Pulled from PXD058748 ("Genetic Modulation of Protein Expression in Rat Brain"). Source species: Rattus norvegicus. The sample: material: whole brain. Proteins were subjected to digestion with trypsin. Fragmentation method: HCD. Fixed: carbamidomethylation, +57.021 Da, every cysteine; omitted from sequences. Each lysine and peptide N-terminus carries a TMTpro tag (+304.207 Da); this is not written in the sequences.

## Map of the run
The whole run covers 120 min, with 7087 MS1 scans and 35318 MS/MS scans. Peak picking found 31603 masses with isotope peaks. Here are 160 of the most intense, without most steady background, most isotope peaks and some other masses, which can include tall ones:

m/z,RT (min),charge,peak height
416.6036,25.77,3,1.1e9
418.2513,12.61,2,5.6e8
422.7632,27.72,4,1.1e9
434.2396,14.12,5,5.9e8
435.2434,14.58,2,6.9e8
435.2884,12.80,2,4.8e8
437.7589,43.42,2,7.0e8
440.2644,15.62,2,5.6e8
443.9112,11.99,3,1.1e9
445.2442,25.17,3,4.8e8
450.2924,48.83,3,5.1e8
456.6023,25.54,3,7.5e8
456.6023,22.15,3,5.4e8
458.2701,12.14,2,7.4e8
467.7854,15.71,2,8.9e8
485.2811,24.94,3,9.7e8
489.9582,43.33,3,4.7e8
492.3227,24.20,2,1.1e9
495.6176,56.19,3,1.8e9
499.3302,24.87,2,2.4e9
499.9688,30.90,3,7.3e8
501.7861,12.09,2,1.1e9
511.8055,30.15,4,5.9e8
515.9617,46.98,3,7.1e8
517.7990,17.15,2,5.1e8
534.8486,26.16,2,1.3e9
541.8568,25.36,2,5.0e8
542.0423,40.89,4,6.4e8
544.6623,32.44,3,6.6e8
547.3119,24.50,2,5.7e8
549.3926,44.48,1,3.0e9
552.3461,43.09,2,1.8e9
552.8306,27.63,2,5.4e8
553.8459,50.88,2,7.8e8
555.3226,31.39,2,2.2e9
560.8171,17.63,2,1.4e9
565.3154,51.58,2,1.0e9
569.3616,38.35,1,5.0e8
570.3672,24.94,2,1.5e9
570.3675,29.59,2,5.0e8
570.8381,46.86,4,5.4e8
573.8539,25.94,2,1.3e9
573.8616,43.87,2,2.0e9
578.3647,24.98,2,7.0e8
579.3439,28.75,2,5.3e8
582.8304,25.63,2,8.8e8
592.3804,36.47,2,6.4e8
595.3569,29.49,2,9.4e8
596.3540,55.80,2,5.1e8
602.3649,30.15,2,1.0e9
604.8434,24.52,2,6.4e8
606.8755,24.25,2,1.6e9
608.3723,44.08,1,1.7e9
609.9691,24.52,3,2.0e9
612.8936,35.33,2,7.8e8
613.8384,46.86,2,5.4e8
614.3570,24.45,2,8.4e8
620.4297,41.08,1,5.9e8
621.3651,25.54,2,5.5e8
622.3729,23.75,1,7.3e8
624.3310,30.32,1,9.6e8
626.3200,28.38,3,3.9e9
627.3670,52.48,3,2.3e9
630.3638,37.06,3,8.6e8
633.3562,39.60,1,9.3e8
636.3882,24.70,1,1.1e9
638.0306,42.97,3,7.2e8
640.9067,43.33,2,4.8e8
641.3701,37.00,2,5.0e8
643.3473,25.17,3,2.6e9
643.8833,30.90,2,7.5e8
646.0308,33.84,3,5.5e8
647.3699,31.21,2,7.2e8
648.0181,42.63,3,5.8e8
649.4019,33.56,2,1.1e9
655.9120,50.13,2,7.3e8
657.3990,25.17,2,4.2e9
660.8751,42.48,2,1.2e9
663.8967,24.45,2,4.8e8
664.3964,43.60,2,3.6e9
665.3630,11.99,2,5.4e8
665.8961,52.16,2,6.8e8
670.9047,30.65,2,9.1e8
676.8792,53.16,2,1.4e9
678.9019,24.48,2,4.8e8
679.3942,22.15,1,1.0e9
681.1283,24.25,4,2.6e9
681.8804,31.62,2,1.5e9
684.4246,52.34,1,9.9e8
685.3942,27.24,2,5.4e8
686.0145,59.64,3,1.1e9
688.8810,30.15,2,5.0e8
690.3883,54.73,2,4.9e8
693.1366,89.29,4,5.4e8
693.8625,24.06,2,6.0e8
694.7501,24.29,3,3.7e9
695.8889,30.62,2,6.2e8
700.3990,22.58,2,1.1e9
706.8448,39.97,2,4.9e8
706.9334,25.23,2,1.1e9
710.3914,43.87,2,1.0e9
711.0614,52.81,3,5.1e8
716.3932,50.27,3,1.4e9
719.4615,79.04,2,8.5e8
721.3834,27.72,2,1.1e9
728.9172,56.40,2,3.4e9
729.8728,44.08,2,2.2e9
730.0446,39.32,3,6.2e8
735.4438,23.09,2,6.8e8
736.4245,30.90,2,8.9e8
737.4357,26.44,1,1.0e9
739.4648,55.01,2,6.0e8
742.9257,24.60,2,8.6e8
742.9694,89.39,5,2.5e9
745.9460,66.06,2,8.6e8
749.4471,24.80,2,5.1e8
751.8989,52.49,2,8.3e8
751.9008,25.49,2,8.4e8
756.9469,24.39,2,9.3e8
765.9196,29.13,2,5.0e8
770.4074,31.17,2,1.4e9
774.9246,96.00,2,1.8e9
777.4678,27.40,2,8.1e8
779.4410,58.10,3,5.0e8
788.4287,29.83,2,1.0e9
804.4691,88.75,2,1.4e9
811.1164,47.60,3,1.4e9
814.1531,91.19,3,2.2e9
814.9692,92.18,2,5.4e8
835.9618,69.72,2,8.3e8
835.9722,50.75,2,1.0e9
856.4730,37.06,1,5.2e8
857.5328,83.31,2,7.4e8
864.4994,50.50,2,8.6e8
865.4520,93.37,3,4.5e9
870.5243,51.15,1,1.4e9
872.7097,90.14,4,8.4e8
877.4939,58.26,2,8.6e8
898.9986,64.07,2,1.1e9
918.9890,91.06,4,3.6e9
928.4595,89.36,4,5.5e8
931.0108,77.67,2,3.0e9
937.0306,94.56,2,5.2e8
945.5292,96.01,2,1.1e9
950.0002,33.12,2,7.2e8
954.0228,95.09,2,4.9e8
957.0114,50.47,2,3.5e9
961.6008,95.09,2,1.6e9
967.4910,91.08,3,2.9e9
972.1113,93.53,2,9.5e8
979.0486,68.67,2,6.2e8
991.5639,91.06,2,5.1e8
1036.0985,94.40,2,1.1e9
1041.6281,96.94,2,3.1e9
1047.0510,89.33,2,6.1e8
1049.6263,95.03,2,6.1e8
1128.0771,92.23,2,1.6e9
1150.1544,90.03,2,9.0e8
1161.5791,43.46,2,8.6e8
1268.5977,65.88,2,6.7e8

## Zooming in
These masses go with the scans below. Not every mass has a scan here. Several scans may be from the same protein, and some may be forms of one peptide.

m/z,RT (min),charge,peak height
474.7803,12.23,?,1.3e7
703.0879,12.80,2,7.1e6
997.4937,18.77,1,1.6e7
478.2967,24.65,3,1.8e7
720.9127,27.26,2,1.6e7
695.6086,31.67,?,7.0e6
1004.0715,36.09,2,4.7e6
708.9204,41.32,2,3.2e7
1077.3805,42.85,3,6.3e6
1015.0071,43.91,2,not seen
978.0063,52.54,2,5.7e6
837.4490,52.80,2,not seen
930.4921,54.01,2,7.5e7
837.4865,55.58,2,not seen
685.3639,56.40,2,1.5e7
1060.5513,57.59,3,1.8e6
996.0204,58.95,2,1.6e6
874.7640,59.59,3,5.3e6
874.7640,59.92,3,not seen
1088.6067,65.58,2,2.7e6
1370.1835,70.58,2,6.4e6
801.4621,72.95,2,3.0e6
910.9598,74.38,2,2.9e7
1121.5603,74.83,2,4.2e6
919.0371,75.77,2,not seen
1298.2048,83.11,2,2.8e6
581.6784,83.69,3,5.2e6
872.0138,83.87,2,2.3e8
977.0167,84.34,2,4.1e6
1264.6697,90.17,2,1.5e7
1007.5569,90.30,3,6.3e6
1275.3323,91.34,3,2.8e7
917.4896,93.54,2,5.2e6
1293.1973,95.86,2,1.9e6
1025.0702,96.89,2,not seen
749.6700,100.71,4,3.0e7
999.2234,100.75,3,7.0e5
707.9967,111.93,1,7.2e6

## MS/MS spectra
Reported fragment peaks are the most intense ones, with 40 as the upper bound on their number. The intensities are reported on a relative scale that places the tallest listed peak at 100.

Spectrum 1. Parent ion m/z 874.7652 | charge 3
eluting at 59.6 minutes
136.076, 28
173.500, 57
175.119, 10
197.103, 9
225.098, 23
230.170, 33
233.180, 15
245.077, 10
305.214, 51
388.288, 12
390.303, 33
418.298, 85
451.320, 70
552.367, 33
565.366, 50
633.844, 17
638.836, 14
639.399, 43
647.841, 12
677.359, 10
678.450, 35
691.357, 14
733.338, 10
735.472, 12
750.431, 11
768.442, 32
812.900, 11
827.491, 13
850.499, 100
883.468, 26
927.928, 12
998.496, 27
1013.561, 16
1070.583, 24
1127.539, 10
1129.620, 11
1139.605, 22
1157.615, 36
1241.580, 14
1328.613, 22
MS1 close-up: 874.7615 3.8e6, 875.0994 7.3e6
Peak assignments: [(136.076, "imm Y"), (197.103, "internal SH-CO"), (225.098, "internal SH"), (245.077, "internal ED"), (305.214, "whole tag"), (390.303, "a1"), (418.298, "b1"), (451.320, "y1"), (552.367, "y2"), (565.366, "b2"), (638.836, "b9-H2O++"), (639.399, "y3"), (647.841, "b9++"), (678.450, "b3"), (691.357, "b10++"), (733.338, "y10++"), (735.472, "b4"), (750.431, "y4-H2O"), (768.442, "y4"), (812.900, "b12++"), (850.499, "b5"), (883.468, "y5"), (927.928, "b14++"), (998.496, "y6"), (1013.561, "b6"), (1070.583, "b7"), (1127.539, "y7"), (1129.620, "a8"), (1139.605, "b8-H2O"), (1157.615, "b8"), (1241.580, "y8"), (1328.613, "y9")]
First choice: IFLGDYGSHSNEDDESTK
ID confidence: confident
From: Cholesterol transporter ABCA5 (Abca5, Q8CF82)

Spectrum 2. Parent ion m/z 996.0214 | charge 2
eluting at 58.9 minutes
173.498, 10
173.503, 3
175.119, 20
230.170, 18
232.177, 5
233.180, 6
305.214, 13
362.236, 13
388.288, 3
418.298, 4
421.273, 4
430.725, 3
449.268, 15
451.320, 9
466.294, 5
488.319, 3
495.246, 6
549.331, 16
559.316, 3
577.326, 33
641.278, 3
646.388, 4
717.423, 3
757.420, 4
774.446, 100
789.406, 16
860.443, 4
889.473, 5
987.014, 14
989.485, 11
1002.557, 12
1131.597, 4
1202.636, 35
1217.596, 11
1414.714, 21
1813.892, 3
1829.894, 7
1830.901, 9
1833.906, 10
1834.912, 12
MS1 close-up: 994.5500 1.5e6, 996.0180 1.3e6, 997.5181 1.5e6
Peak assignments: [(175.119, "y1"), (305.214, "whole tag"), (362.236, "b1"), (421.273, "a2"), (449.268, "b2"), (488.319, "y4"), (549.331, "a3"), (559.316, "b3-H2O"), (577.326, "b3"), (641.278, "internal PDAELD"), (646.388, "y6"), (717.423, "y7"), (757.420, "y8-NH3"), (774.446, "y8"), (789.406, "b5"), (860.443, "b6"), (889.473, "y9"), (987.014, "precursor-H2O++"), (989.485, "b7"), (1002.557, "y10"), (1131.597, "y11"), (1202.636, "y12"), (1217.596, "b9"), (1414.714, "y14")]
First choice: GSQPDAELDGAGTSLLR
ID confidence: confident
From: Proline-rich transmembrane protein 3 (Prrt3, D3ZWQ0)

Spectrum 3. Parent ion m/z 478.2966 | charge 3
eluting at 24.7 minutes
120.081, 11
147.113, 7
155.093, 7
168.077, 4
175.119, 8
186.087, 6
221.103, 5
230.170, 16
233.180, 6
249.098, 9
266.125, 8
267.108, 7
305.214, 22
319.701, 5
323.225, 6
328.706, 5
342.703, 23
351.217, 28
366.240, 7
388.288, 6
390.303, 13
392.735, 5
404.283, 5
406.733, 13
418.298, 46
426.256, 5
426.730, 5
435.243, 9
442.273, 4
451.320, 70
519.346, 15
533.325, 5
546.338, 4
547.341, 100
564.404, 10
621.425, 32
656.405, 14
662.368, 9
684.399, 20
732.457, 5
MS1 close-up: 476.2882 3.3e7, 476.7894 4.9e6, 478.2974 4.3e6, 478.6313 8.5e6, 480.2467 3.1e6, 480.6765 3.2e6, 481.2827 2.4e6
Peak assignments: [(186.087, "internal QG"), (249.098, "internal EH-H2O"), (266.125, "internal HQ"), (267.108, "internal EH"), (305.214, "whole tag"), (342.703, "b3++"), (390.303, "a1"), (406.733, "b4++"), (418.298, "b1"), (426.730, "b5-NH3++"), (435.243, "b5++"), (451.320, "y1"), (519.346, "a2"), (547.341, "b2"), (564.404, "y2"), (621.425, "y3"), (656.405, "a3"), (684.399, "b3"), (732.457, "y4-NH3")]
First choice: LEHQGIK
ID confidence: confident
From: Similar to Vacuolar protein sorting 26 homolog (VPS26 protein homolog), isoform CRA_a (Vps26b, M0R4K2)

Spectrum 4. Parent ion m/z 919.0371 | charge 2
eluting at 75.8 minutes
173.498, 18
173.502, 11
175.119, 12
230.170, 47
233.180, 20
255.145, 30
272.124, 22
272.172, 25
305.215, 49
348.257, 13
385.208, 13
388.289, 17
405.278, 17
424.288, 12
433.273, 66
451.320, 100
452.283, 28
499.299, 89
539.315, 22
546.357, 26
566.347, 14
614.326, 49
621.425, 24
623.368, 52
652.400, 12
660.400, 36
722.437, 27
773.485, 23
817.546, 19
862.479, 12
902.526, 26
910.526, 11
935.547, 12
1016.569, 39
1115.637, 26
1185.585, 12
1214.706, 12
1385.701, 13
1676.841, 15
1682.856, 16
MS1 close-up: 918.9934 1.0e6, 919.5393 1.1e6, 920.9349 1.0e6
Peak assignments: [(272.124, "internal VGD"), (305.215, "whole tag"), (405.278, "a1"), (433.273, "b1"), (451.320, "y1"), (546.357, "b2"), (566.347, "y2"), (623.368, "y3"), (660.400, "b3"), (722.437, "y4"), (773.485, "b4"), (902.526, "b5"), (910.526, "precursor-NH3++"), (935.547, "y6"), (1016.569, "b6"), (1115.637, "b7"), (1214.706, "b8")]
First choice: QLNLENVVGDK
ID confidence: confident
From: Origin recognition complex subunit 4 (Orc4, Q6P9Z8)

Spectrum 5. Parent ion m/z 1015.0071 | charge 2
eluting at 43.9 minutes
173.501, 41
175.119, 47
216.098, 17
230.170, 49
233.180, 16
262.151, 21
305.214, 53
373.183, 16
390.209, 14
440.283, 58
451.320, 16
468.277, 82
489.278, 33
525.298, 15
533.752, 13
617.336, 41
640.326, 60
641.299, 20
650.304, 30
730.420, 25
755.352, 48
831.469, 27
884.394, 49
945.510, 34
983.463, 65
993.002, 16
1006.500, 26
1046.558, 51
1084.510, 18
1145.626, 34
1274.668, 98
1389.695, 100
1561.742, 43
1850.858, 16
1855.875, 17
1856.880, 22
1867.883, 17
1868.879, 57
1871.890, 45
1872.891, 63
Peak assignments: [(175.119, "y1"), (216.098, "internal TN"), (262.151, "y2"), (305.214, "whole tag"), (373.183, "y3-NH3"), (390.209, "y3"), (440.283, "a1"), (468.277, "b1"), (489.278, "y4"), (525.298, "b2"), (617.336, "y5"), (640.326, "b3"), (730.420, "y6"), (755.352, "b4"), (831.469, "y7"), (884.394, "b5"), (945.510, "y8"), (983.463, "b6"), (1006.500, "precursor-NH3++"), (1046.558, "y9"), (1084.510, "b7"), (1145.626, "y10"), (1274.668, "y11"), (1389.695, "y12"), (1561.742, "y14")]
First choice: YGDDEVTNTLQVQSR
ID confidence: confident
From: Rhotekin (Rtkn, Q6V7V2)

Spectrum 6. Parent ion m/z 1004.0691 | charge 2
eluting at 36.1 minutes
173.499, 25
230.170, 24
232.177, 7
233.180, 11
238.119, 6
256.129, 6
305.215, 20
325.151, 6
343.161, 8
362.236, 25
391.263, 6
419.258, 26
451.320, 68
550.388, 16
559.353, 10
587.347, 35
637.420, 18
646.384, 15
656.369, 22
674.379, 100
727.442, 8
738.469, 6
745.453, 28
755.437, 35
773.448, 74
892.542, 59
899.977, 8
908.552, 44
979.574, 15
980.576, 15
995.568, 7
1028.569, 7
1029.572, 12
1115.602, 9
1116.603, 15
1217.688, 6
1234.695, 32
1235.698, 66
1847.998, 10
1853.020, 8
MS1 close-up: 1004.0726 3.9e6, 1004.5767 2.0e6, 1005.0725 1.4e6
Peak assignments: [(238.119, "internal PAS-H2O"), (256.129, "internal PAS"), (305.215, "whole tag"), (343.161, "internal PSAS"), (362.236, "b1"), (391.263, "a2"), (419.258, "b2"), (451.320, "y1"), (550.388, "y2"), (559.353, "a4"), (587.347, "b4"), (637.420, "y3"), (646.384, "a5"), (656.369, "b5-H2O"), (674.379, "b5"), (738.469, "y4"), (745.453, "a6"), (755.437, "b6-H2O"), (773.448, "b6"), (892.542, "y6"), (979.574, "y7"), (980.576, "y7 M+1"), (995.568, "precursor-NH3++"), (1028.569, "b9"), (1115.602, "b10"), (1234.695, "y10")]
First choice: GGPASVPSASPGTSVK
ID confidence: confident
From: Cytoplasmic dynein 1 light intermediate chain 2 (Dync1li2, Q62698)

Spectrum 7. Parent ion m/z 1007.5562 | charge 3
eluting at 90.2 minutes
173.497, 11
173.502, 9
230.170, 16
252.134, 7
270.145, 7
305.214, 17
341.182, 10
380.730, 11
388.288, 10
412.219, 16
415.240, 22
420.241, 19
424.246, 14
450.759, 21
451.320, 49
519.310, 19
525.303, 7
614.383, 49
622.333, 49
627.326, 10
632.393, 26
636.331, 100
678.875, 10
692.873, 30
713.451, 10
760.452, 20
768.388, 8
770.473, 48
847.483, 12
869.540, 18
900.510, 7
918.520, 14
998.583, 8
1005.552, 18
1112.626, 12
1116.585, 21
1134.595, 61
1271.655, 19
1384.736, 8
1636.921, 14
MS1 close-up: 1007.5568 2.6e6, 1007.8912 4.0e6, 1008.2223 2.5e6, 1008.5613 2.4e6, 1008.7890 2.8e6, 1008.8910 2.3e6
Peak assignments: [(252.134, "internal PAT-H2O"), (270.145, "internal PAT"), (305.214, "whole tag"), (341.182, "internal PATA"), (412.219, "internal PATAA"), (420.241, "b1"), (451.320, "y1"), (519.310, "b2"), (525.303, "internal PATAAL"), (614.383, "y2"), (627.326, "b9-H2O++"), (632.393, "b3"), (636.331, "b9++"), (692.873, "b10++"), (713.451, "y3"), (760.452, "b4"), (770.473, "y4"), (847.483, "b5"), (869.540, "y5"), (900.510, "b6-H2O"), (918.520, "b6"), (998.583, "y6"), (1005.552, "b7"), (1112.626, "y7"), (1116.585, "b8-H2O"), (1134.595, "b8"), (1271.655, "b9"), (1384.736, "b10"), (1636.921, "y13")]
First choice: DVLQSASEHIPATAALNEVGVYK
ID confidence: confident
From: RAD50-interacting protein 1 (Rint1, A0A8I5ZVY6)

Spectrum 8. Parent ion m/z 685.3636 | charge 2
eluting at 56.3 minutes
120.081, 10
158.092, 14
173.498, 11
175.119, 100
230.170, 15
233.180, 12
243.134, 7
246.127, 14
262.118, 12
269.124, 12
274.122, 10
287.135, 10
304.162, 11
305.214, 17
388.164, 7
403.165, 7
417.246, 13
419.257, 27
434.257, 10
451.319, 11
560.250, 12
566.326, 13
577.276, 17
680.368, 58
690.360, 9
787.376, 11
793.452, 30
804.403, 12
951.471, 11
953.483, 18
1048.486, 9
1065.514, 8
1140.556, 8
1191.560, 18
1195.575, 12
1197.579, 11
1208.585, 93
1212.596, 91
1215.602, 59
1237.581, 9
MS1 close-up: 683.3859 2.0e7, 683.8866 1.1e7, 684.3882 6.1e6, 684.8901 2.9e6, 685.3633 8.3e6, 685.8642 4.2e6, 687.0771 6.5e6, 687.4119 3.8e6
Peak assignments: [(120.081, "imm F"), (158.092, "y1-NH3"), (175.119, "y1"), (243.134, "internal LE"), (246.127, "internal IC-CO"), (262.118, "internal FN"), (274.122, "internal IC"), (287.135, "y2-NH3"), (304.162, "y2"), (305.214, "whole tag"), (388.164, "internal NIC"), (403.165, "internal CLE"), (417.246, "y3"), (419.257, "b1"), (560.250, "y4-NH3"), (566.326, "b2"), (577.276, "y4"), (680.368, "b3"), (690.360, "y5"), (787.376, "y6-NH3"), (793.452, "b4"), (804.403, "y6"), (951.471, "y7"), (953.483, "b5")]
First choice: NFNICLER
ID confidence: confident
From: Rabphilin-3A (Rph3a, P47709)

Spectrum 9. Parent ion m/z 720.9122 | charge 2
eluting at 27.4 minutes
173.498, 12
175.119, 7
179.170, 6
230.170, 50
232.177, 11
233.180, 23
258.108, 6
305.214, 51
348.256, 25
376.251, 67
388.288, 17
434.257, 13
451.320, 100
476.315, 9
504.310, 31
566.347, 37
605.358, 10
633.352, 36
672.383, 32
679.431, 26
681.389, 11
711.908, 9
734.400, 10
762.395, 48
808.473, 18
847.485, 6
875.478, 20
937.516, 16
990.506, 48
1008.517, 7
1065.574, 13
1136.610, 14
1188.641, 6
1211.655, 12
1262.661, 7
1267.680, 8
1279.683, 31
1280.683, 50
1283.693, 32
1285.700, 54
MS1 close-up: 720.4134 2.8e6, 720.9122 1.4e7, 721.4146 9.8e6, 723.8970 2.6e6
Peak assignments: [(258.108, "internal QE"), (305.214, "whole tag"), (348.256, "a1"), (376.251, "b1"), (451.320, "y1"), (476.315, "a2"), (504.310, "b2"), (566.347, "y2"), (605.358, "a3"), (633.352, "b3"), (679.431, "y3"), (711.908, "precursor-H2O++"), (734.400, "a4"), (762.395, "b4"), (808.473, "y4"), (847.485, "a5"), (875.478, "b5"), (937.516, "y5"), (990.506, "b6"), (1065.574, "y6")]
First choice: AQEELDK
ID confidence: confident
From: Brain-enriched guanylate kinase-associated protein (Begain, O88881)

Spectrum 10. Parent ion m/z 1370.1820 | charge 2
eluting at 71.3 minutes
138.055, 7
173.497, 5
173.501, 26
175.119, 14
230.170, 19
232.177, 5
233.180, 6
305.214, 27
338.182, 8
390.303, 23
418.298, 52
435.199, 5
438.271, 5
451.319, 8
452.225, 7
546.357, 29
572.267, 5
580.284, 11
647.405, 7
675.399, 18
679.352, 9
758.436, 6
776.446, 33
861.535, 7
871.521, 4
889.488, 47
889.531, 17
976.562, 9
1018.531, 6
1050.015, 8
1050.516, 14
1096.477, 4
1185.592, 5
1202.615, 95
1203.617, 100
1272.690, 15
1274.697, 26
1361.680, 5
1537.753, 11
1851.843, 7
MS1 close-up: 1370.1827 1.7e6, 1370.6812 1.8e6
Peak assignments: [(175.119, "y1"), (305.214, "whole tag"), (338.182, "y2"), (390.303, "a1"), (418.298, "b1"), (435.199, "y3-NH3"), (438.271, "internal PLVQ"), (452.225, "y3"), (546.357, "b2"), (580.284, "y4"), (647.405, "a3"), (675.399, "b3"), (679.352, "y5"), (758.436, "b4-H2O"), (776.446, "b4"), (861.535, "a5"), (871.521, "b5-H2O"), (889.488, "y7"), (889.531, "b5"), (976.562, "b6"), (1018.531, "y8"), (1185.592, "y10-NH3"), (1202.615, "y10"), (1203.617, "y10 M+1"), (1361.680, "precursor-NH3++"), (1537.753, "b11")]
First choice: LQETLSSTEEDPSEPLVQNYR
ID confidence: confident
From: carbonic anhydrase (Ca14, A0A8I6AHH2)

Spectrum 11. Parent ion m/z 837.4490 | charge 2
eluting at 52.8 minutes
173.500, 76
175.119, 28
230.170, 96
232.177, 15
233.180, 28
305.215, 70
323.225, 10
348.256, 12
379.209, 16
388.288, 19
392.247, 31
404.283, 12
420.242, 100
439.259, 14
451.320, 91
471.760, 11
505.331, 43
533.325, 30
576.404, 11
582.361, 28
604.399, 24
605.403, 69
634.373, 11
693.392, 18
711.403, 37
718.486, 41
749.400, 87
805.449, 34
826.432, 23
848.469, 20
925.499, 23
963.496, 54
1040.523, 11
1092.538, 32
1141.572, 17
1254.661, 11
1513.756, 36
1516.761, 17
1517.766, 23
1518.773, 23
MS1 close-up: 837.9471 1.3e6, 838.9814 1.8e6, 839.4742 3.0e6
Peak assignments: [(305.215, "whole tag"), (392.247, "a1"), (420.242, "b1"), (451.320, "y1"), (505.331, "a2"), (533.325, "b2"), (582.361, "y2"), (634.373, "b3"), (693.392, "y3-H2O"), (711.403, "y3"), (749.400, "b4"), (826.432, "y4"), (848.469, "b5"), (925.499, "y5"), (963.496, "b6"), (1040.523, "y6"), (1092.538, "b7"), (1141.572, "y7"), (1254.661, "y8")]
First choice: DITDVDEMK
ID confidence: confident
From: RAD50-interacting protein 1 (Rint1, A0A8I5ZVY6)

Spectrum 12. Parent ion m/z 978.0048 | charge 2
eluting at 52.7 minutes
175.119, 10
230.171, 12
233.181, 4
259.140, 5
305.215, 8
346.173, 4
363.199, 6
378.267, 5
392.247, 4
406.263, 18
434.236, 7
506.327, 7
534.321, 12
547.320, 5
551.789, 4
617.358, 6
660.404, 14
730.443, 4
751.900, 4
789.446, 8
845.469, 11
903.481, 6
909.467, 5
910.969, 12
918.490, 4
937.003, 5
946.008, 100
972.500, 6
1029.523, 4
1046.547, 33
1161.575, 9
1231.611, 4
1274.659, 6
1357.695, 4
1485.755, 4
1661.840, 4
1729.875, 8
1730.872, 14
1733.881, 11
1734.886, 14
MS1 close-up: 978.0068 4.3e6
Peak assignments: [(175.119, "y1"), (259.140, "y2-NH3"), (305.215, "whole tag"), (346.173, "y3-NH3"), (363.199, "y3"), (378.267, "a1"), (406.263, "b1"), (434.236, "y4"), (506.327, "a2"), (534.321, "b2"), (547.320, "y5"), (617.358, "b3-CH4SO"), (660.404, "y6"), (730.443, "b4-CH4SO"), (789.446, "y7"), (845.469, "b5-CH4SO"), (909.467, "b5"), (918.490, "y8"), (946.008, "precursor-CH4SO++"), (1029.523, "y9-NH3"), (1046.547, "y9"), (1161.575, "y10"), (1231.611, "b8-CH4SO"), (1274.659, "y11"), (1357.695, "y12-CH4SO"), (1485.755, "y13-CH4SO"), (1661.840, "b12-H2O")]
First choice: TQM[Oxidation]LDQEELLASTR
ID confidence: confident
From: Kinesin-1 heavy chain (Kif5b, Q2PQA9)

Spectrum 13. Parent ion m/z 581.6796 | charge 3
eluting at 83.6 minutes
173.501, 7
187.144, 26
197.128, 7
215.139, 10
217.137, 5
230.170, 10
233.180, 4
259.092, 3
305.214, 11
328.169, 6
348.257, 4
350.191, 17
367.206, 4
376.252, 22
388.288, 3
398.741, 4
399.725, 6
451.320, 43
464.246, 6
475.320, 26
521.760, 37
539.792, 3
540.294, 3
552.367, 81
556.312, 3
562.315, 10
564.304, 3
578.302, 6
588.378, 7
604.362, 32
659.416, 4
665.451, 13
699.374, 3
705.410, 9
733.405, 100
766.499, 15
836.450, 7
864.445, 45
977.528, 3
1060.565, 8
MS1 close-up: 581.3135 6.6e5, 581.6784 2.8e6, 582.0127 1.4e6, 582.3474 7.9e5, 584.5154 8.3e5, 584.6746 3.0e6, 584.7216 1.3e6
Peak assignments: [(187.144, "internal IT-CO"), (197.128, "internal IT-H2O"), (215.139, "internal IT"), (259.092, "internal EE"), (305.214, "whole tag"), (348.257, "a1"), (376.252, "b1"), (451.320, "y1"), (475.320, "b2"), (552.367, "y2"), (604.362, "b3"), (665.451, "y3"), (705.410, "a4"), (733.405, "b4"), (766.499, "y4"), (836.450, "a5"), (864.445, "b5"), (977.528, "b6"), (1060.565, "b7-H2O")]
First choice: AVEEMITITK
ID confidence: confident
From: Neurofilament medium polypeptide (Nefm, P12839)

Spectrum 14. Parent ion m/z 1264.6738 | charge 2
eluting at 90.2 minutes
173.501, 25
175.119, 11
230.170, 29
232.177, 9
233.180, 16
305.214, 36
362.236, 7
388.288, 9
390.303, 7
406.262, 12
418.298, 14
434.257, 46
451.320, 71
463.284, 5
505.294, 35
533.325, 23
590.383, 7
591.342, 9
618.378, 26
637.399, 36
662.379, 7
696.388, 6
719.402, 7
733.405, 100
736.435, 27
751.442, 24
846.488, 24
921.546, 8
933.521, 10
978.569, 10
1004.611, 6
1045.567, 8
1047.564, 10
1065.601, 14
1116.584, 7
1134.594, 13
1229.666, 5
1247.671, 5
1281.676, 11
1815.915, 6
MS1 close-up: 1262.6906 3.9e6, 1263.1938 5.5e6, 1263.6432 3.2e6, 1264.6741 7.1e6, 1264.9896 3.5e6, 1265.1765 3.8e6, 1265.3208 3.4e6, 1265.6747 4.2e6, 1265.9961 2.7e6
Peak assignments: [(305.214, "whole tag"), (406.262, "a1"), (434.257, "b1"), (451.320, "y1"), (505.294, "b2"), (590.383, "a3"), (618.378, "b3"), (637.399, "y2"), (733.405, "b4"), (751.442, "y3"), (846.488, "b5"), (921.546, "y5"), (933.521, "b6"), (978.569, "y6"), (1047.564, "b7"), (1065.601, "y7"), (1116.584, "b8-H2O"), (1134.594, "b8"), (1229.666, "b9-H2O"), (1247.671, "b9"), (1281.676, "y9")]
First choice: EALDISNSISESGGLNWK
ID confidence: confident
From: Sodium-dependent neutral amino acid transporter SLC6A17 (Slc6a17, P31662)

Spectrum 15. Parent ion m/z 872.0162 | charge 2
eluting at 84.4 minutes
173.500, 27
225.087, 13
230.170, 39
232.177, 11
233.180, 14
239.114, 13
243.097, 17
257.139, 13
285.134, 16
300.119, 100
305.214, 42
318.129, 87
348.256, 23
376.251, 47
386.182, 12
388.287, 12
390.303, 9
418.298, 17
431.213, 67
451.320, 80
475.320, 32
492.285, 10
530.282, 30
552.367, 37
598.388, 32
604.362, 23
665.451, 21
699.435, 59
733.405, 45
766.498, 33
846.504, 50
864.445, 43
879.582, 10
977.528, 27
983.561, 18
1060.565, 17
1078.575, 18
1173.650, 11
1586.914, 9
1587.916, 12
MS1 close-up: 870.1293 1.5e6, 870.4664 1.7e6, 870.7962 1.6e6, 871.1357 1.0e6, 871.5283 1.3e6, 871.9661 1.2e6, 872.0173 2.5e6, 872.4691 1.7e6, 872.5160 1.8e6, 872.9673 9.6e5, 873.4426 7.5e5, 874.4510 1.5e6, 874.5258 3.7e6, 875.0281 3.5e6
Same neutral mass as scan 13, in a different charge state. Shared peaks include that scan's b3, b4, b5, b6, y1, y2, y3 and y4.
Peak assignments: [(305.214, "whole tag"), (348.256, "a1"), (376.251, "b1"), (451.320, "y1"), (475.320, "b2"), (552.367, "y2"), (604.362, "b3"), (665.451, "y3"), (733.405, "b4"), (766.498, "y4"), (864.445, "b5"), (879.582, "y5"), (977.528, "b6"), (1060.565, "b7-H2O"), (1078.575, "b7"), (1173.650, "b8-H2O")]
First choice: AVEEMITITK
ID confidence: confident
From: Neurofilament medium polypeptide (Nefm, P12839)

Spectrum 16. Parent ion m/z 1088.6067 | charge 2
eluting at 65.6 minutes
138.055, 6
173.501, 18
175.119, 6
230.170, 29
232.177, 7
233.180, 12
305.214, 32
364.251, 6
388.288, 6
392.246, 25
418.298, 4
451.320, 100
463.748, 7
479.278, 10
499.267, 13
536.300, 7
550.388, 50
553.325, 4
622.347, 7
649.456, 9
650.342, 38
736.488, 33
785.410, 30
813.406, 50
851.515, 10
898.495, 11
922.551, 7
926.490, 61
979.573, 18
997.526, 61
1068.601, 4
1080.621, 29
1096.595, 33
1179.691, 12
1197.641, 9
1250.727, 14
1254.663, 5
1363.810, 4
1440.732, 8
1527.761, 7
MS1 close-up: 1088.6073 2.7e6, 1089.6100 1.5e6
Peak assignments: [(305.214, "whole tag"), (364.251, "a1"), (392.246, "b1"), (451.320, "y1"), (479.278, "b2"), (536.300, "b3"), (550.388, "y2"), (622.347, "a4"), (649.456, "y3"), (650.342, "b4"), (736.488, "y4"), (785.410, "a5"), (813.406, "b5"), (851.515, "y5"), (898.495, "a6"), (922.551, "y6"), (926.490, "b6"), (979.573, "y7"), (997.526, "b7"), (1068.601, "a8"), (1080.621, "y8"), (1096.595, "b8"), (1179.691, "y9"), (1197.641, "b9"), (1250.727, "y10"), (1254.663, "b10"), (1363.810, "y11"), (1440.732, "b12"), (1527.761, "b13")]
First choice: SSGNYLAVTGADSVVK
ID confidence: confident
From: WD repeat-containing protein 19 (Wdr19, F1LV01)

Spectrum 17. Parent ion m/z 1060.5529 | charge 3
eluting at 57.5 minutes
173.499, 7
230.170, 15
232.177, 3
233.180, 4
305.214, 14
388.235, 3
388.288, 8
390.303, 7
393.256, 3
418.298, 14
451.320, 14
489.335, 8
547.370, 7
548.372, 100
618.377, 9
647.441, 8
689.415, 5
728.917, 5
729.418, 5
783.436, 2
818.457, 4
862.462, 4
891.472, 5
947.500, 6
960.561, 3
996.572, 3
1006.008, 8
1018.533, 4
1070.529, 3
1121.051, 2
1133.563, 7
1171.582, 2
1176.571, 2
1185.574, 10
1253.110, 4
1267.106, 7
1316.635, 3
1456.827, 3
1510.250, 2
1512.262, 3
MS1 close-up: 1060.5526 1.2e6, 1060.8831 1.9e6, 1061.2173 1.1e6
Peak assignments: [(305.214, "whole tag"), (390.303, "a1"), (418.298, "b1"), (451.320, "y1"), (489.335, "b2"), (548.372, "y2"), (618.377, "b3"), (647.441, "y3"), (689.415, "b4"), (783.436, "b9++"), (818.457, "b5"), (891.472, "b11++"), (947.500, "b6"), (1006.008, "b13++"), (1018.533, "b7"), (1070.529, "b14++"), (1121.051, "b15++"), (1133.563, "b8"), (1176.571, "b16-H2O++"), (1185.574, "b16++"), (1267.106, "b17++"), (1316.635, "b18++")]
First choice: LAEAEEADKSENDETEYVPK
ID confidence: confident
From: Transferrin receptor protein 1 (Tfrc, Q99376)

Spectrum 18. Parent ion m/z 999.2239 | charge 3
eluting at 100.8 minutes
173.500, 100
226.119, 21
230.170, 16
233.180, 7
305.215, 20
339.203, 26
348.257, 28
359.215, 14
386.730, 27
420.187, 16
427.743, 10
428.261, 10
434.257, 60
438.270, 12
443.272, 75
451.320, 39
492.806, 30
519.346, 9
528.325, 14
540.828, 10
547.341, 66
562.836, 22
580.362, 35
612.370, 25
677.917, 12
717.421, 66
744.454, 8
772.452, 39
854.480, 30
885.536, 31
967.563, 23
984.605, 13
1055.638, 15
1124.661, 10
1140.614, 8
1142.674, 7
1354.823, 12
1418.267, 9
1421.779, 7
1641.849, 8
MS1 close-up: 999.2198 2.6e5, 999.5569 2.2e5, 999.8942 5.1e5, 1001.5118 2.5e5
Peak assignments: [(226.119, "internal PQ"), (305.215, "whole tag"), (339.203, "internal LPQ"), (359.215, "y3++"), (427.743, "y4++"), (434.257, "b1"), (438.270, "internal PQLV"), (451.320, "y1"), (519.346, "a2"), (540.828, "y6++"), (547.341, "b2"), (580.362, "y2"), (717.421, "y3"), (744.454, "a4"), (772.452, "b4"), (854.480, "y4"), (885.536, "b5"), (967.563, "y5"), (984.605, "b6"), (1055.638, "b7"), (1124.661, "b8-H2O"), (1142.674, "b8"), (1354.823, "b10"), (1641.849, "y11")]
First choice: ELPQLVASVIESESEILHHEK
ID confidence: confident
From: E3 ubiquitin-protein ligase UBR4 (Ubr4, Q2TL32)

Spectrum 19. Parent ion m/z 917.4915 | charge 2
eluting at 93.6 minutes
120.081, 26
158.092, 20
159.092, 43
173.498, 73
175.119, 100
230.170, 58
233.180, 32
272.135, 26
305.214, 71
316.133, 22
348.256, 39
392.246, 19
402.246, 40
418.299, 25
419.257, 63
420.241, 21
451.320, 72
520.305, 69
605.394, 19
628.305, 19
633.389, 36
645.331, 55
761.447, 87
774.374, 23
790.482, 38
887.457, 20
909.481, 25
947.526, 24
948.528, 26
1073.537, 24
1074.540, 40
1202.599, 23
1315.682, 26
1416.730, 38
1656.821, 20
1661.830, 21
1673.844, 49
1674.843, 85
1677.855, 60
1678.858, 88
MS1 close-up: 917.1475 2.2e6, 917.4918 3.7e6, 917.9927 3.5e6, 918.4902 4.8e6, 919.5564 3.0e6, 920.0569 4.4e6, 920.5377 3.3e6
Peak assignments: [(158.092, "y1-NH3"), (159.092, "imm W"), (175.119, "y1"), (272.135, "y2-NH3"), (305.214, "whole tag"), (402.246, "y3"), (419.257, "b1"), (520.305, "b2"), (605.394, "a3"), (628.305, "y5-NH3"), (633.389, "b3"), (645.331, "y5"), (761.447, "b4"), (774.374, "y6"), (887.457, "y7"), (947.526, "b5"), (948.528, "b5 M+1"), (1073.537, "y8")]
First choice: NTIQWLENELNR
ID confidence: confident
From: Kinesin-1 heavy chain (Kif5b, Q2PQA9)

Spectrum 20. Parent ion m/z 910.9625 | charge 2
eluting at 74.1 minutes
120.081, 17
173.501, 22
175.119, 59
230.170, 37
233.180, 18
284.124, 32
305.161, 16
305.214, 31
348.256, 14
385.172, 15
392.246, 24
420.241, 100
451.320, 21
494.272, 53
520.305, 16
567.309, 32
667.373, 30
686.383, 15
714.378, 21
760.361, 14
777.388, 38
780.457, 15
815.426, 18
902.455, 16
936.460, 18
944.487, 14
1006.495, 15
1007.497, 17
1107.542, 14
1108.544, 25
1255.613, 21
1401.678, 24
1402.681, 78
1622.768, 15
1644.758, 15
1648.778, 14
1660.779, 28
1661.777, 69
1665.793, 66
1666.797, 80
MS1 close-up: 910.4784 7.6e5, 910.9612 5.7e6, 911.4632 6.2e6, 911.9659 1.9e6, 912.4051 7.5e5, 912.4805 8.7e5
Peak assignments: [(120.081, "imm F"), (175.119, "y1"), (284.124, "internal PGE"), (305.161, "y2-NH3"), (305.214, "whole tag"), (385.172, "internal TPGE"), (392.246, "a1"), (420.241, "b1"), (494.272, "y4"), (567.309, "b2"), (686.383, "a3"), (714.378, "b3"), (760.361, "y7-NH3"), (777.388, "y7"), (815.426, "b4"), (902.455, "precursor-NH3++"), (1006.495, "y10"), (1007.497, "y10 M+1"), (1107.542, "y11"), (1401.678, "y13")]
First choice: DFFTAGTPGETAFR
ID confidence: confident
From: Dynamin-like GTPase OPA1, mitochondrial (Opa1, Q2TA68)

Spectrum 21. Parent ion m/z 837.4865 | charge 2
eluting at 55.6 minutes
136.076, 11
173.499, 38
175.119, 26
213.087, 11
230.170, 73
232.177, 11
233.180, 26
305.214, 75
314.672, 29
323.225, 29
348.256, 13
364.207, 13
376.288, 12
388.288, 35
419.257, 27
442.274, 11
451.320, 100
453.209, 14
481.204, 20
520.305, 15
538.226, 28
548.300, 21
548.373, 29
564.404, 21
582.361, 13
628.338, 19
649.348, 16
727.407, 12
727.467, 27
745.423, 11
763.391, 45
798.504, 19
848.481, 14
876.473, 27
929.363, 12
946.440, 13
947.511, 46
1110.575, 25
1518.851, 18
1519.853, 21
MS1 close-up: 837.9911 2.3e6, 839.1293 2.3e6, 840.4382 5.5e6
Peak assignments: [(136.076, "imm Y"), (305.214, "whole tag"), (419.257, "b1"), (451.320, "y1"), (520.305, "a2"), (548.300, "b2"), (564.404, "y2"), (649.348, "b3"), (727.467, "y3"), (763.391, "b4"), (798.504, "y4"), (848.481, "a5"), (876.473, "b5"), (947.511, "b6"), (1110.575, "b7")]
First choice: NETNLAYLK
ID confidence: confident
From: Neuronal tyrosine-phosphorylated phosphoinositide-3-kinase adaptor 2 (Nyap2, A0A8I5ZK71)

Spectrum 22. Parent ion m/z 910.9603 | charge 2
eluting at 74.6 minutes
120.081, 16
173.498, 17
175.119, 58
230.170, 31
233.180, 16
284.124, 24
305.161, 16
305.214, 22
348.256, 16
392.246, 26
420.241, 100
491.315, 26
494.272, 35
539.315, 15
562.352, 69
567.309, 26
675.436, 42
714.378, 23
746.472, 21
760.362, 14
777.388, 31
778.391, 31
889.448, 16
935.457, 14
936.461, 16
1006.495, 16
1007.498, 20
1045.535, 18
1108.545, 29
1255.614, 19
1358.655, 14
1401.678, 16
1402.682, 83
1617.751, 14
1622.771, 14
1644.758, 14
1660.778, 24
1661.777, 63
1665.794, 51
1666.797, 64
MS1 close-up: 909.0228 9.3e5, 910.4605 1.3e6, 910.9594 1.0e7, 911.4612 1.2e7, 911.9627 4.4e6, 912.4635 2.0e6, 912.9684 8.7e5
Same precursor as scan 20 and at about the same time. Recurring here: scan 20's b1, b2, b3, y1, y4, y7, y10 and y13.
Peak assignments: [(120.081, "imm F"), (175.119, "y1"), (284.124, "internal PGE"), (305.161, "y2-NH3"), (305.214, "whole tag"), (392.246, "a1"), (420.241, "b1"), (494.272, "y4"), (539.315, "a2"), (567.309, "b2"), (714.378, "b3"), (760.362, "y7-NH3"), (777.388, "y7"), (935.457, "y9"), (936.461, "y9 M+1"), (1006.495, "y10"), (1007.498, "y10 M+1"), (1401.678, "y13")]
First choice: DFFTAGTPGETAFR
ID confidence: confident
From: Dynamin-like GTPase OPA1, mitochondrial (Opa1, Q2TA68)

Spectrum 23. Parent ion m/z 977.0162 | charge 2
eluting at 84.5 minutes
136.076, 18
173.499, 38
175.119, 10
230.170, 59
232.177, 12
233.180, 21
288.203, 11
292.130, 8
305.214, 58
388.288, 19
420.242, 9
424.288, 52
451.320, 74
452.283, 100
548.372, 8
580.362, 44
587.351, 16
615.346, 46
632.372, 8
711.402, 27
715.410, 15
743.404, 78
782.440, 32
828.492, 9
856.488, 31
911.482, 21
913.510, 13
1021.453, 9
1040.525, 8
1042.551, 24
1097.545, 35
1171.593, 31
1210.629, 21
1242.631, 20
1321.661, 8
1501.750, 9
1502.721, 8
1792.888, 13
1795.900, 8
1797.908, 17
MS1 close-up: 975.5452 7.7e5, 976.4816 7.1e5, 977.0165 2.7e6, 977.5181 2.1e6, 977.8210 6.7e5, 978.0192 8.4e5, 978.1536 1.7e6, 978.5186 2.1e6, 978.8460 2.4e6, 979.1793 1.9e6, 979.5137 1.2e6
Peak assignments: [(136.076, "imm Y"), (292.130, "internal YQ"), (305.214, "whole tag"), (424.288, "a1"), (451.320, "y1"), (452.283, "b1"), (580.362, "y2"), (587.351, "a2"), (615.346, "b2"), (711.402, "y3"), (715.410, "a3"), (743.404, "b3"), (782.440, "y4"), (828.492, "a4"), (856.488, "b4"), (911.482, "y5"), (913.510, "b5"), (1040.525, "y6"), (1042.551, "b6"), (1097.545, "y7"), (1171.593, "b7"), (1210.629, "y8"), (1242.631, "b8"), (1321.661, "y9-NH3"), (1501.750, "y10"), (1502.721, "b10")]
First choice: FYQLGEEAMEK
ID confidence: confident
From: Potassium voltage-gated channel subfamily A member 3 (Kcna3, P15384)

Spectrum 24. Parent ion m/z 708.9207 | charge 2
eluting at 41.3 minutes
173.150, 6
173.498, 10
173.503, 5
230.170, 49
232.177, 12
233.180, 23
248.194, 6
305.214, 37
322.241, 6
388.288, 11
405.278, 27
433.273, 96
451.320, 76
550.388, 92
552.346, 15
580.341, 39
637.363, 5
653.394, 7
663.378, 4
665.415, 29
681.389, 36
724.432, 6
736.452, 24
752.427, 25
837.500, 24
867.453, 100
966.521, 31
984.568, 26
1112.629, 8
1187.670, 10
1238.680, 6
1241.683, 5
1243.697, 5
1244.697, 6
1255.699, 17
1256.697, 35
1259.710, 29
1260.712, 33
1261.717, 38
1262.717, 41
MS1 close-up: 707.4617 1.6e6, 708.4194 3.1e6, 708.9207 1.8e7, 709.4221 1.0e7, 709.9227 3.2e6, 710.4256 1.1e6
Peak assignments: [(305.214, "whole tag"), (405.278, "a1"), (433.273, "b1"), (451.320, "y1"), (550.388, "y2"), (552.346, "a2"), (580.341, "b2"), (653.394, "a3"), (663.378, "b3-H2O"), (665.415, "y3"), (681.389, "b3"), (724.432, "a4"), (736.452, "y4"), (752.427, "b4"), (837.500, "y5"), (867.453, "b5"), (966.521, "b6"), (984.568, "y6")]
First choice: QFTADVK
ID confidence: confident
From: Protein SGT1 homolog (Sugt1, B0BN85)

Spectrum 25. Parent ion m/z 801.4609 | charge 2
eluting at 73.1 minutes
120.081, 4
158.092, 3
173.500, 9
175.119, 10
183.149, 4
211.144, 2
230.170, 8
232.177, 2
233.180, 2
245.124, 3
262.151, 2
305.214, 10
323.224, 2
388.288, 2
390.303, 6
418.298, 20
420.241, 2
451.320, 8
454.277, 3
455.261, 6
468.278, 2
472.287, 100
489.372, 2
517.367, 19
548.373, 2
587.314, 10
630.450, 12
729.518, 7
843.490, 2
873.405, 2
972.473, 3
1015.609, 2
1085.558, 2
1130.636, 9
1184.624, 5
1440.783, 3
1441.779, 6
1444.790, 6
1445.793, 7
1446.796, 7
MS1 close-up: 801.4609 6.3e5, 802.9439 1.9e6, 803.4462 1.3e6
Peak assignments: [(158.092, "y1-NH3"), (175.119, "y1"), (183.149, "internal PL-CO"), (211.144, "internal PL"), (245.124, "y2-NH3"), (262.151, "y2"), (305.214, "whole tag"), (390.303, "a1"), (418.298, "b1"), (454.277, "y4-H2O"), (455.261, "y4-NH3"), (472.287, "y4"), (489.372, "a2"), (517.367, "b2"), (587.314, "y5"), (630.450, "b3"), (729.518, "b4"), (873.405, "y8"), (972.473, "y9"), (1015.609, "b7"), (1085.558, "y10"), (1130.636, "b8"), (1184.624, "y11")]
First choice: LVIVNGDDPLSR
ID confidence: confident
From: DNA-directed RNA polymerase subunit (Polr2a, D4A5A6)

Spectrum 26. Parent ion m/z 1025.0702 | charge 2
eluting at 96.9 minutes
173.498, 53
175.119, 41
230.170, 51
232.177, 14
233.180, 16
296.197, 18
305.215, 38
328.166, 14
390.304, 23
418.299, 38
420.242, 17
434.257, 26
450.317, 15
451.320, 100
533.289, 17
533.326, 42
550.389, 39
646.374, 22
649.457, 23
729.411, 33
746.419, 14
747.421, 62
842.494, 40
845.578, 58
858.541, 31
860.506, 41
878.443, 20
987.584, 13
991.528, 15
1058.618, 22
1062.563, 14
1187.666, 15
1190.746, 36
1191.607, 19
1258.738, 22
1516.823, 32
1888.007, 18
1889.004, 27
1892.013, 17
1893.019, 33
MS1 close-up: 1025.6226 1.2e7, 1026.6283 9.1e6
Peak assignments: [(175.119, "y1"), (305.215, "whole tag"), (390.304, "a1"), (418.299, "b1"), (533.326, "b2"), (858.541, "y8"), (878.443, "b5"), (987.584, "y9"), (991.528, "b6"), (1058.618, "y10"), (1062.563, "b7"), (1191.607, "b8"), (1258.738, "y12"), (1516.823, "y14")]
First choice: LDEESLAELSGLSILR
ID confidence: confident
From: Leucine-rich repeats and immunoglobulin-like domains 1 (Lrig1, M0RB60)

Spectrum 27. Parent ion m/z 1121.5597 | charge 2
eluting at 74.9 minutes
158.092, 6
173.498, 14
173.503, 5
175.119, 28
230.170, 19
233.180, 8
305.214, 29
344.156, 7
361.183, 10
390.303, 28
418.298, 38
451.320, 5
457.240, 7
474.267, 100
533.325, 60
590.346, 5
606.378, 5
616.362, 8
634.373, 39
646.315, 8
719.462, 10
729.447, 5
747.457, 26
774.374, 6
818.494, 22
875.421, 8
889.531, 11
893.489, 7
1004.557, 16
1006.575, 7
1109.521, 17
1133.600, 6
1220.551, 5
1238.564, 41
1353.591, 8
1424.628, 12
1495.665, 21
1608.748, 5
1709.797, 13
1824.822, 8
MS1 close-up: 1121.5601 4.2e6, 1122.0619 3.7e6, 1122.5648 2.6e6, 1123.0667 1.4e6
Peak assignments: [(158.092, "y1-NH3"), (175.119, "y1"), (305.214, "whole tag"), (344.156, "y3-NH3"), (361.183, "y3"), (390.303, "a1"), (418.298, "b1"), (457.240, "y4-NH3"), (474.267, "y4"), (533.325, "b2"), (606.378, "a3"), (616.362, "b3-H2O"), (634.373, "b3"), (646.315, "y6"), (719.462, "a4"), (729.447, "b4-H2O"), (747.457, "b4"), (774.374, "y7"), (818.494, "b5"), (875.421, "y8"), (889.531, "b6"), (1004.557, "b7"), (1109.521, "y10"), (1133.600, "b8"), (1220.551, "y11-H2O"), (1238.564, "y11"), (1353.591, "y12"), (1424.628, "y13"), (1495.665, "y14"), (1608.748, "y15"), (1709.797, "y16"), (1824.822, "y17")]
First choice: IDTIAADESFTQGDLGER
ID confidence: confident
From: Ephrin type-A receptor 7 (Epha7, P54759)

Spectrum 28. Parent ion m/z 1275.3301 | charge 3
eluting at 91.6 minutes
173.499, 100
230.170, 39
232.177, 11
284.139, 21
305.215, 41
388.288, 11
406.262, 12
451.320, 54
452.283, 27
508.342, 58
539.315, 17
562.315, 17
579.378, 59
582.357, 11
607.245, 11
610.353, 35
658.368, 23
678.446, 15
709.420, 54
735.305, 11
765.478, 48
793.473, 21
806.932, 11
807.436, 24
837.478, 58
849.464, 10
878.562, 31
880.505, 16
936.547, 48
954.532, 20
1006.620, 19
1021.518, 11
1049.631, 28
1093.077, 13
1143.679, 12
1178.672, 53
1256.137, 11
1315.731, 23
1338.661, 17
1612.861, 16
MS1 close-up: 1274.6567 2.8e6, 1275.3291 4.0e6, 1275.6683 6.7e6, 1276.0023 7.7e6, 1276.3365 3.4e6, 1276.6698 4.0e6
Peak assignments: [(284.139, "internal PW"), (305.215, "whole tag"), (451.320, "y1"), (452.283, "b1"), (508.342, "y2"), (539.315, "b2"), (579.378, "y3"), (582.357, "a3"), (607.245, "internal PENEH"), (610.353, "b3"), (658.368, "b9++"), (678.446, "y4"), (709.420, "b4"), (735.305, "internal PENEHQ"), (765.478, "y5"), (806.932, "y12++"), (837.478, "b5"), (849.464, "b12++"), (878.562, "y6"), (936.547, "b6"), (1006.620, "y7"), (1021.518, "b15++"), (1049.631, "b7"), (1143.679, "y8"), (1178.672, "b8"), (1315.731, "b9"), (1612.861, "y12")]
First choice: FSAVQVLEHPWVNDDGLPENEHQLSVAGK
ID confidence: confident
From: Serine/threonine-protein kinase DCLK1 (Dclk1, O08875)

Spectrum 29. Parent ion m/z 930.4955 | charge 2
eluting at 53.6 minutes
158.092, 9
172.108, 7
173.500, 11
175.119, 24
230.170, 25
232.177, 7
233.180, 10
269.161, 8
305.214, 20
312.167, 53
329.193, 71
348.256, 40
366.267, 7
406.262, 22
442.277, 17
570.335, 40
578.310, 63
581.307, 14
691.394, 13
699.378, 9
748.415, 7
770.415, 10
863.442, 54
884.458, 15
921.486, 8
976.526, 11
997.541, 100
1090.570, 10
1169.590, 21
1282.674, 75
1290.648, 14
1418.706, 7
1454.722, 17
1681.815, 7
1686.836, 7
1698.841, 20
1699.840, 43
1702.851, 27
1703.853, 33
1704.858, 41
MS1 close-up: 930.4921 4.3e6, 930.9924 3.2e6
Peak assignments: [(158.092, "y1-NH3"), (175.119, "y1"), (305.214, "whole tag"), (312.167, "y3-NH3"), (329.193, "y3"), (406.262, "b1"), (442.277, "y4"), (570.335, "y5"), (578.310, "b3"), (691.394, "b4"), (699.378, "y6"), (748.415, "b5"), (770.415, "y7"), (863.442, "b6"), (884.458, "y8"), (921.486, "precursor-H2O++"), (976.526, "b7"), (997.541, "y9"), (1090.570, "b8"), (1169.590, "y11"), (1282.674, "y12"), (1290.648, "b10"), (1418.706, "b11"), (1454.722, "y14")]
First choice: TGDLGDINAEQLPGR
ID confidence: confident
From: Phospholipase A-2-activating protein (Plaa, P54319)

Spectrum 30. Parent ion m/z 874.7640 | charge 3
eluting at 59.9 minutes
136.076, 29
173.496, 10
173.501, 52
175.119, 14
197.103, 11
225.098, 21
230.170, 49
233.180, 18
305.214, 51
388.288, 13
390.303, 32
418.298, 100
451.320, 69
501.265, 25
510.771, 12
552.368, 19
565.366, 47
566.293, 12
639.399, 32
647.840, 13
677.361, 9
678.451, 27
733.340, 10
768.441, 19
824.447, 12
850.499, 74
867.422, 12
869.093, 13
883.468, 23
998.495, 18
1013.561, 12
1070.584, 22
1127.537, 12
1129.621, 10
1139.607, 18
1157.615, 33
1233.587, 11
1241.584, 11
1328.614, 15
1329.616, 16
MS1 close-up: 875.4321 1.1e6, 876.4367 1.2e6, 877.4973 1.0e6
The same precursor as scan 1 and at about the same time. Shared peaks include scan 1's y3, y4, y5, y6, y7, y8, y9 and y10++.
Peak assignments: [(136.076, "imm Y"), (197.103, "internal SH-CO"), (225.098, "internal SH"), (305.214, "whole tag"), (390.303, "a1"), (418.298, "b1"), (451.320, "y1"), (552.368, "y2"), (565.366, "b2"), (639.399, "y3"), (647.840, "b9++"), (678.451, "b3"), (733.340, "y10++"), (768.441, "y4"), (850.499, "b5"), (869.093, "precursor-NH3+++"), (883.468, "y5"), (998.495, "y6"), (1013.561, "b6"), (1070.584, "b7"), (1127.537, "y7"), (1129.621, "a8"), (1139.607, "b8-H2O"), (1157.615, "b8"), (1241.584, "y8"), (1328.614, "y9"), (1329.616, "y9 M+1")]
First choice: IFLGDYGSHSNEDDESTK
ID confidence: confident
From: Cholesterol transporter ABCA5 (Abca5, Q8CF82)

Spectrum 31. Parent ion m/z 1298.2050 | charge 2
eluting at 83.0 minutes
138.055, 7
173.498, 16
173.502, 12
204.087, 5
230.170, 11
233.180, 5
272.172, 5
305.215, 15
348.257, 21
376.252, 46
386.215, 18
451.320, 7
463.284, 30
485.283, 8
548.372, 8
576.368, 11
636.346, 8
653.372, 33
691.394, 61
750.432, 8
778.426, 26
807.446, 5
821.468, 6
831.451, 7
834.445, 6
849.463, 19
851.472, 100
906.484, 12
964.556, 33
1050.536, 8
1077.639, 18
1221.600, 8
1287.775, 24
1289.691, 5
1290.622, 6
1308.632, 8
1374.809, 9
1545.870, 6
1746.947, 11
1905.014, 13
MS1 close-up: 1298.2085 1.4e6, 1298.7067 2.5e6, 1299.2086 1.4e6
Peak assignments: [(272.172, "y2"), (305.215, "whole tag"), (348.257, "a1"), (376.252, "b1"), (386.215, "y4"), (463.284, "b2"), (485.283, "y5"), (548.372, "a3"), (576.368, "b3"), (636.346, "y7-NH3"), (653.372, "y7"), (691.394, "b4"), (750.432, "a5"), (778.426, "b5"), (821.468, "a6"), (831.451, "b6-H2O"), (834.445, "y9-NH3"), (849.463, "b6"), (851.472, "y9"), (906.484, "b7"), (964.556, "y10"), (1050.536, "b9"), (1077.639, "y11"), (1221.600, "b11"), (1287.775, "y13"), (1289.691, "precursor-NH3++"), (1290.622, "b12-H2O"), (1308.632, "b12"), (1374.809, "y14"), (1545.870, "y16"), (1746.947, "y19"), (1905.014, "y21")]
First choice: ASLDSAGGSGNSPILLPTPAVGGPR
ID confidence: confident
From: Rhotekin (Rtkn, Q6V7V2)

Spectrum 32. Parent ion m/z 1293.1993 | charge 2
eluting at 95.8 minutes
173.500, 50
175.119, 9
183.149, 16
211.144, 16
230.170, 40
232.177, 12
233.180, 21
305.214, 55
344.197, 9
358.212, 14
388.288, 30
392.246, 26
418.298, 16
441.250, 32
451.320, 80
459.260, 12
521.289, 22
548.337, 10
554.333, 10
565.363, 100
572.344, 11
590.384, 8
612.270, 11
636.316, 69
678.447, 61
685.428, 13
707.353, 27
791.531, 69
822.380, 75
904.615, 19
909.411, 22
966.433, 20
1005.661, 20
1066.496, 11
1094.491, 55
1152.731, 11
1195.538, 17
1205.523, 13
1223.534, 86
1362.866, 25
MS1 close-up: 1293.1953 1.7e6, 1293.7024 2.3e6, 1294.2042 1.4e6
Peak assignments: [(183.149, "internal PL-CO"), (211.144, "internal PL"), (305.214, "whole tag"), (358.212, "internal PLF"), (392.246, "b1"), (451.320, "y1"), (459.260, "internal PLFT"), (521.289, "b2"), (548.337, "y2-NH3"), (565.363, "y2"), (572.344, "internal PLFTI"), (636.316, "b3"), (678.447, "y3"), (685.428, "internal PLFTIL"), (707.353, "b4"), (791.531, "y4"), (822.380, "b5"), (904.615, "y5"), (909.411, "b6"), (966.433, "b7"), (1005.661, "y6"), (1066.496, "a8"), (1094.491, "b8"), (1152.731, "y7"), (1195.538, "a9"), (1205.523, "b9-H2O"), (1223.534, "b9"), (1362.866, "y9")]
First choice: SEDADSGQEPLFTILINK
ID confidence: confident
From: Rhotekin (Rtkn, Q6V7V2)

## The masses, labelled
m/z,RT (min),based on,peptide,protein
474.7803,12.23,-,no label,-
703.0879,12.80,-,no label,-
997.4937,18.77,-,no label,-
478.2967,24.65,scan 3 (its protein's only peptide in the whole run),LEHQGIK,Vps26b (rests on one peptide)
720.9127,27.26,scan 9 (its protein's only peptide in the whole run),AQEELDK,Begain (rests on one peptide)
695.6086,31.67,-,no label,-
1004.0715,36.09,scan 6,GGPASVPSASPGTSVK,Dync1li2
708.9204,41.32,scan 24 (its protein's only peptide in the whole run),QFTADVK,Sugt1 (rests on one peptide)
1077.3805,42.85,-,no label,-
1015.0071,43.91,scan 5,YGDDEVTNTLQVQSR,Rtkn
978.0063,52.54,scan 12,TQM[Oxidation]LDQEELLASTR,Kif5b
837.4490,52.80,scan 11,DITDVDEMK,Rint1
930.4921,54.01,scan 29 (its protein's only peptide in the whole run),TGDLGDINAEQLPGR,Plaa (rests on one peptide)
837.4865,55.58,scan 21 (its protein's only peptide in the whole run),NETNLAYLK,Nyap2 (rests on one peptide)
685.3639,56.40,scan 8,NFNICLER,Rph3a
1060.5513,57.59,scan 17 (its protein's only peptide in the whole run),LAEAEEADKSENDETEYVPK,Tfrc (rests on one peptide)
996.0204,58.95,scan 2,GSQPDAELDGAGTSLLR,Prrt3
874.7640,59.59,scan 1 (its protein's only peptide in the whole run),IFLGDYGSHSNEDDESTK,Abca5 (rests on one peptide)
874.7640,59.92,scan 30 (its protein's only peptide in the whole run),IFLGDYGSHSNEDDESTK,Abca5 (rests on one peptide)
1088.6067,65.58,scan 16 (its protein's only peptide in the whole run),SSGNYLAVTGADSVVK,Wdr19 (rests on one peptide)
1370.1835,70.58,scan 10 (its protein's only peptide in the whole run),LQETLSSTEEDPSEPLVQNYR,Ca14 (rests on one peptide)
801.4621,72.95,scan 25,LVIVNGDDPLSR,Polr2a
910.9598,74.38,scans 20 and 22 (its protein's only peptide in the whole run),DFFTAGTPGETAFR,Opa1 (rests on one peptide)
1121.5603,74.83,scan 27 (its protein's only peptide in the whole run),IDTIAADESFTQGDLGER,Epha7 (rests on one peptide)
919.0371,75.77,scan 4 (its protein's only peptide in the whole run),QLNLENVVGDK,Orc4 (rests on one peptide)
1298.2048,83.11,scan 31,ASLDSAGGSGNSPILLPTPAVGGPR,Rtkn
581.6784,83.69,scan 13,AVEEMITITK,Nefm
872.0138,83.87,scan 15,AVEEMITITK,Nefm
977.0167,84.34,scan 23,FYQLGEEAMEK,Kcna3
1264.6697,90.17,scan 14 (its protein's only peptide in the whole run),EALDISNSISESGGLNWK,Slc6a17 (rests on one peptide)
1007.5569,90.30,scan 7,DVLQSASEHIPATAALNEVGVYK,Rint1
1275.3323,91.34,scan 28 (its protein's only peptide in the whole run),FSAVQVLEHPWVNDDGLPENEHQLSVAGK,Dclk1 (rests on one peptide)
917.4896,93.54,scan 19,NTIQWLENELNR,Kif5b
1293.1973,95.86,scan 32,SEDADSGQEPLFTILINK,Rtkn
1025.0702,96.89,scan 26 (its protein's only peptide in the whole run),LDEESLAELSGLSILR,Lrig1 (rests on one peptide)
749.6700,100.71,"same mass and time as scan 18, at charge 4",ELPQLVASVIESESEILHHEK,Ubr4
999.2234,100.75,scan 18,ELPQLVASVIESESEILHHEK,Ubr4
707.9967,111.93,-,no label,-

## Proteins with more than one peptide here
- Scans 5, 31 and 32: 3 peptides of Rhotekin (Rtkn, Q6V7V2). These scans cover residues 218-242, 332-349 and 374-388 of its 548 residues.
- Scans 7 and 11: 2 peptides of RAD50-interacting protein 1 (Rint1, A0A8I5ZVY6). These scans cover residues 466-474 and 749-771 of its 792 residues.
- Scans 12 and 19: 2 peptides of Kinesin-1 heavy chain (Kif5b, Q2PQA9). These scans cover residues 356-367 and 451-464 of its 963 residues.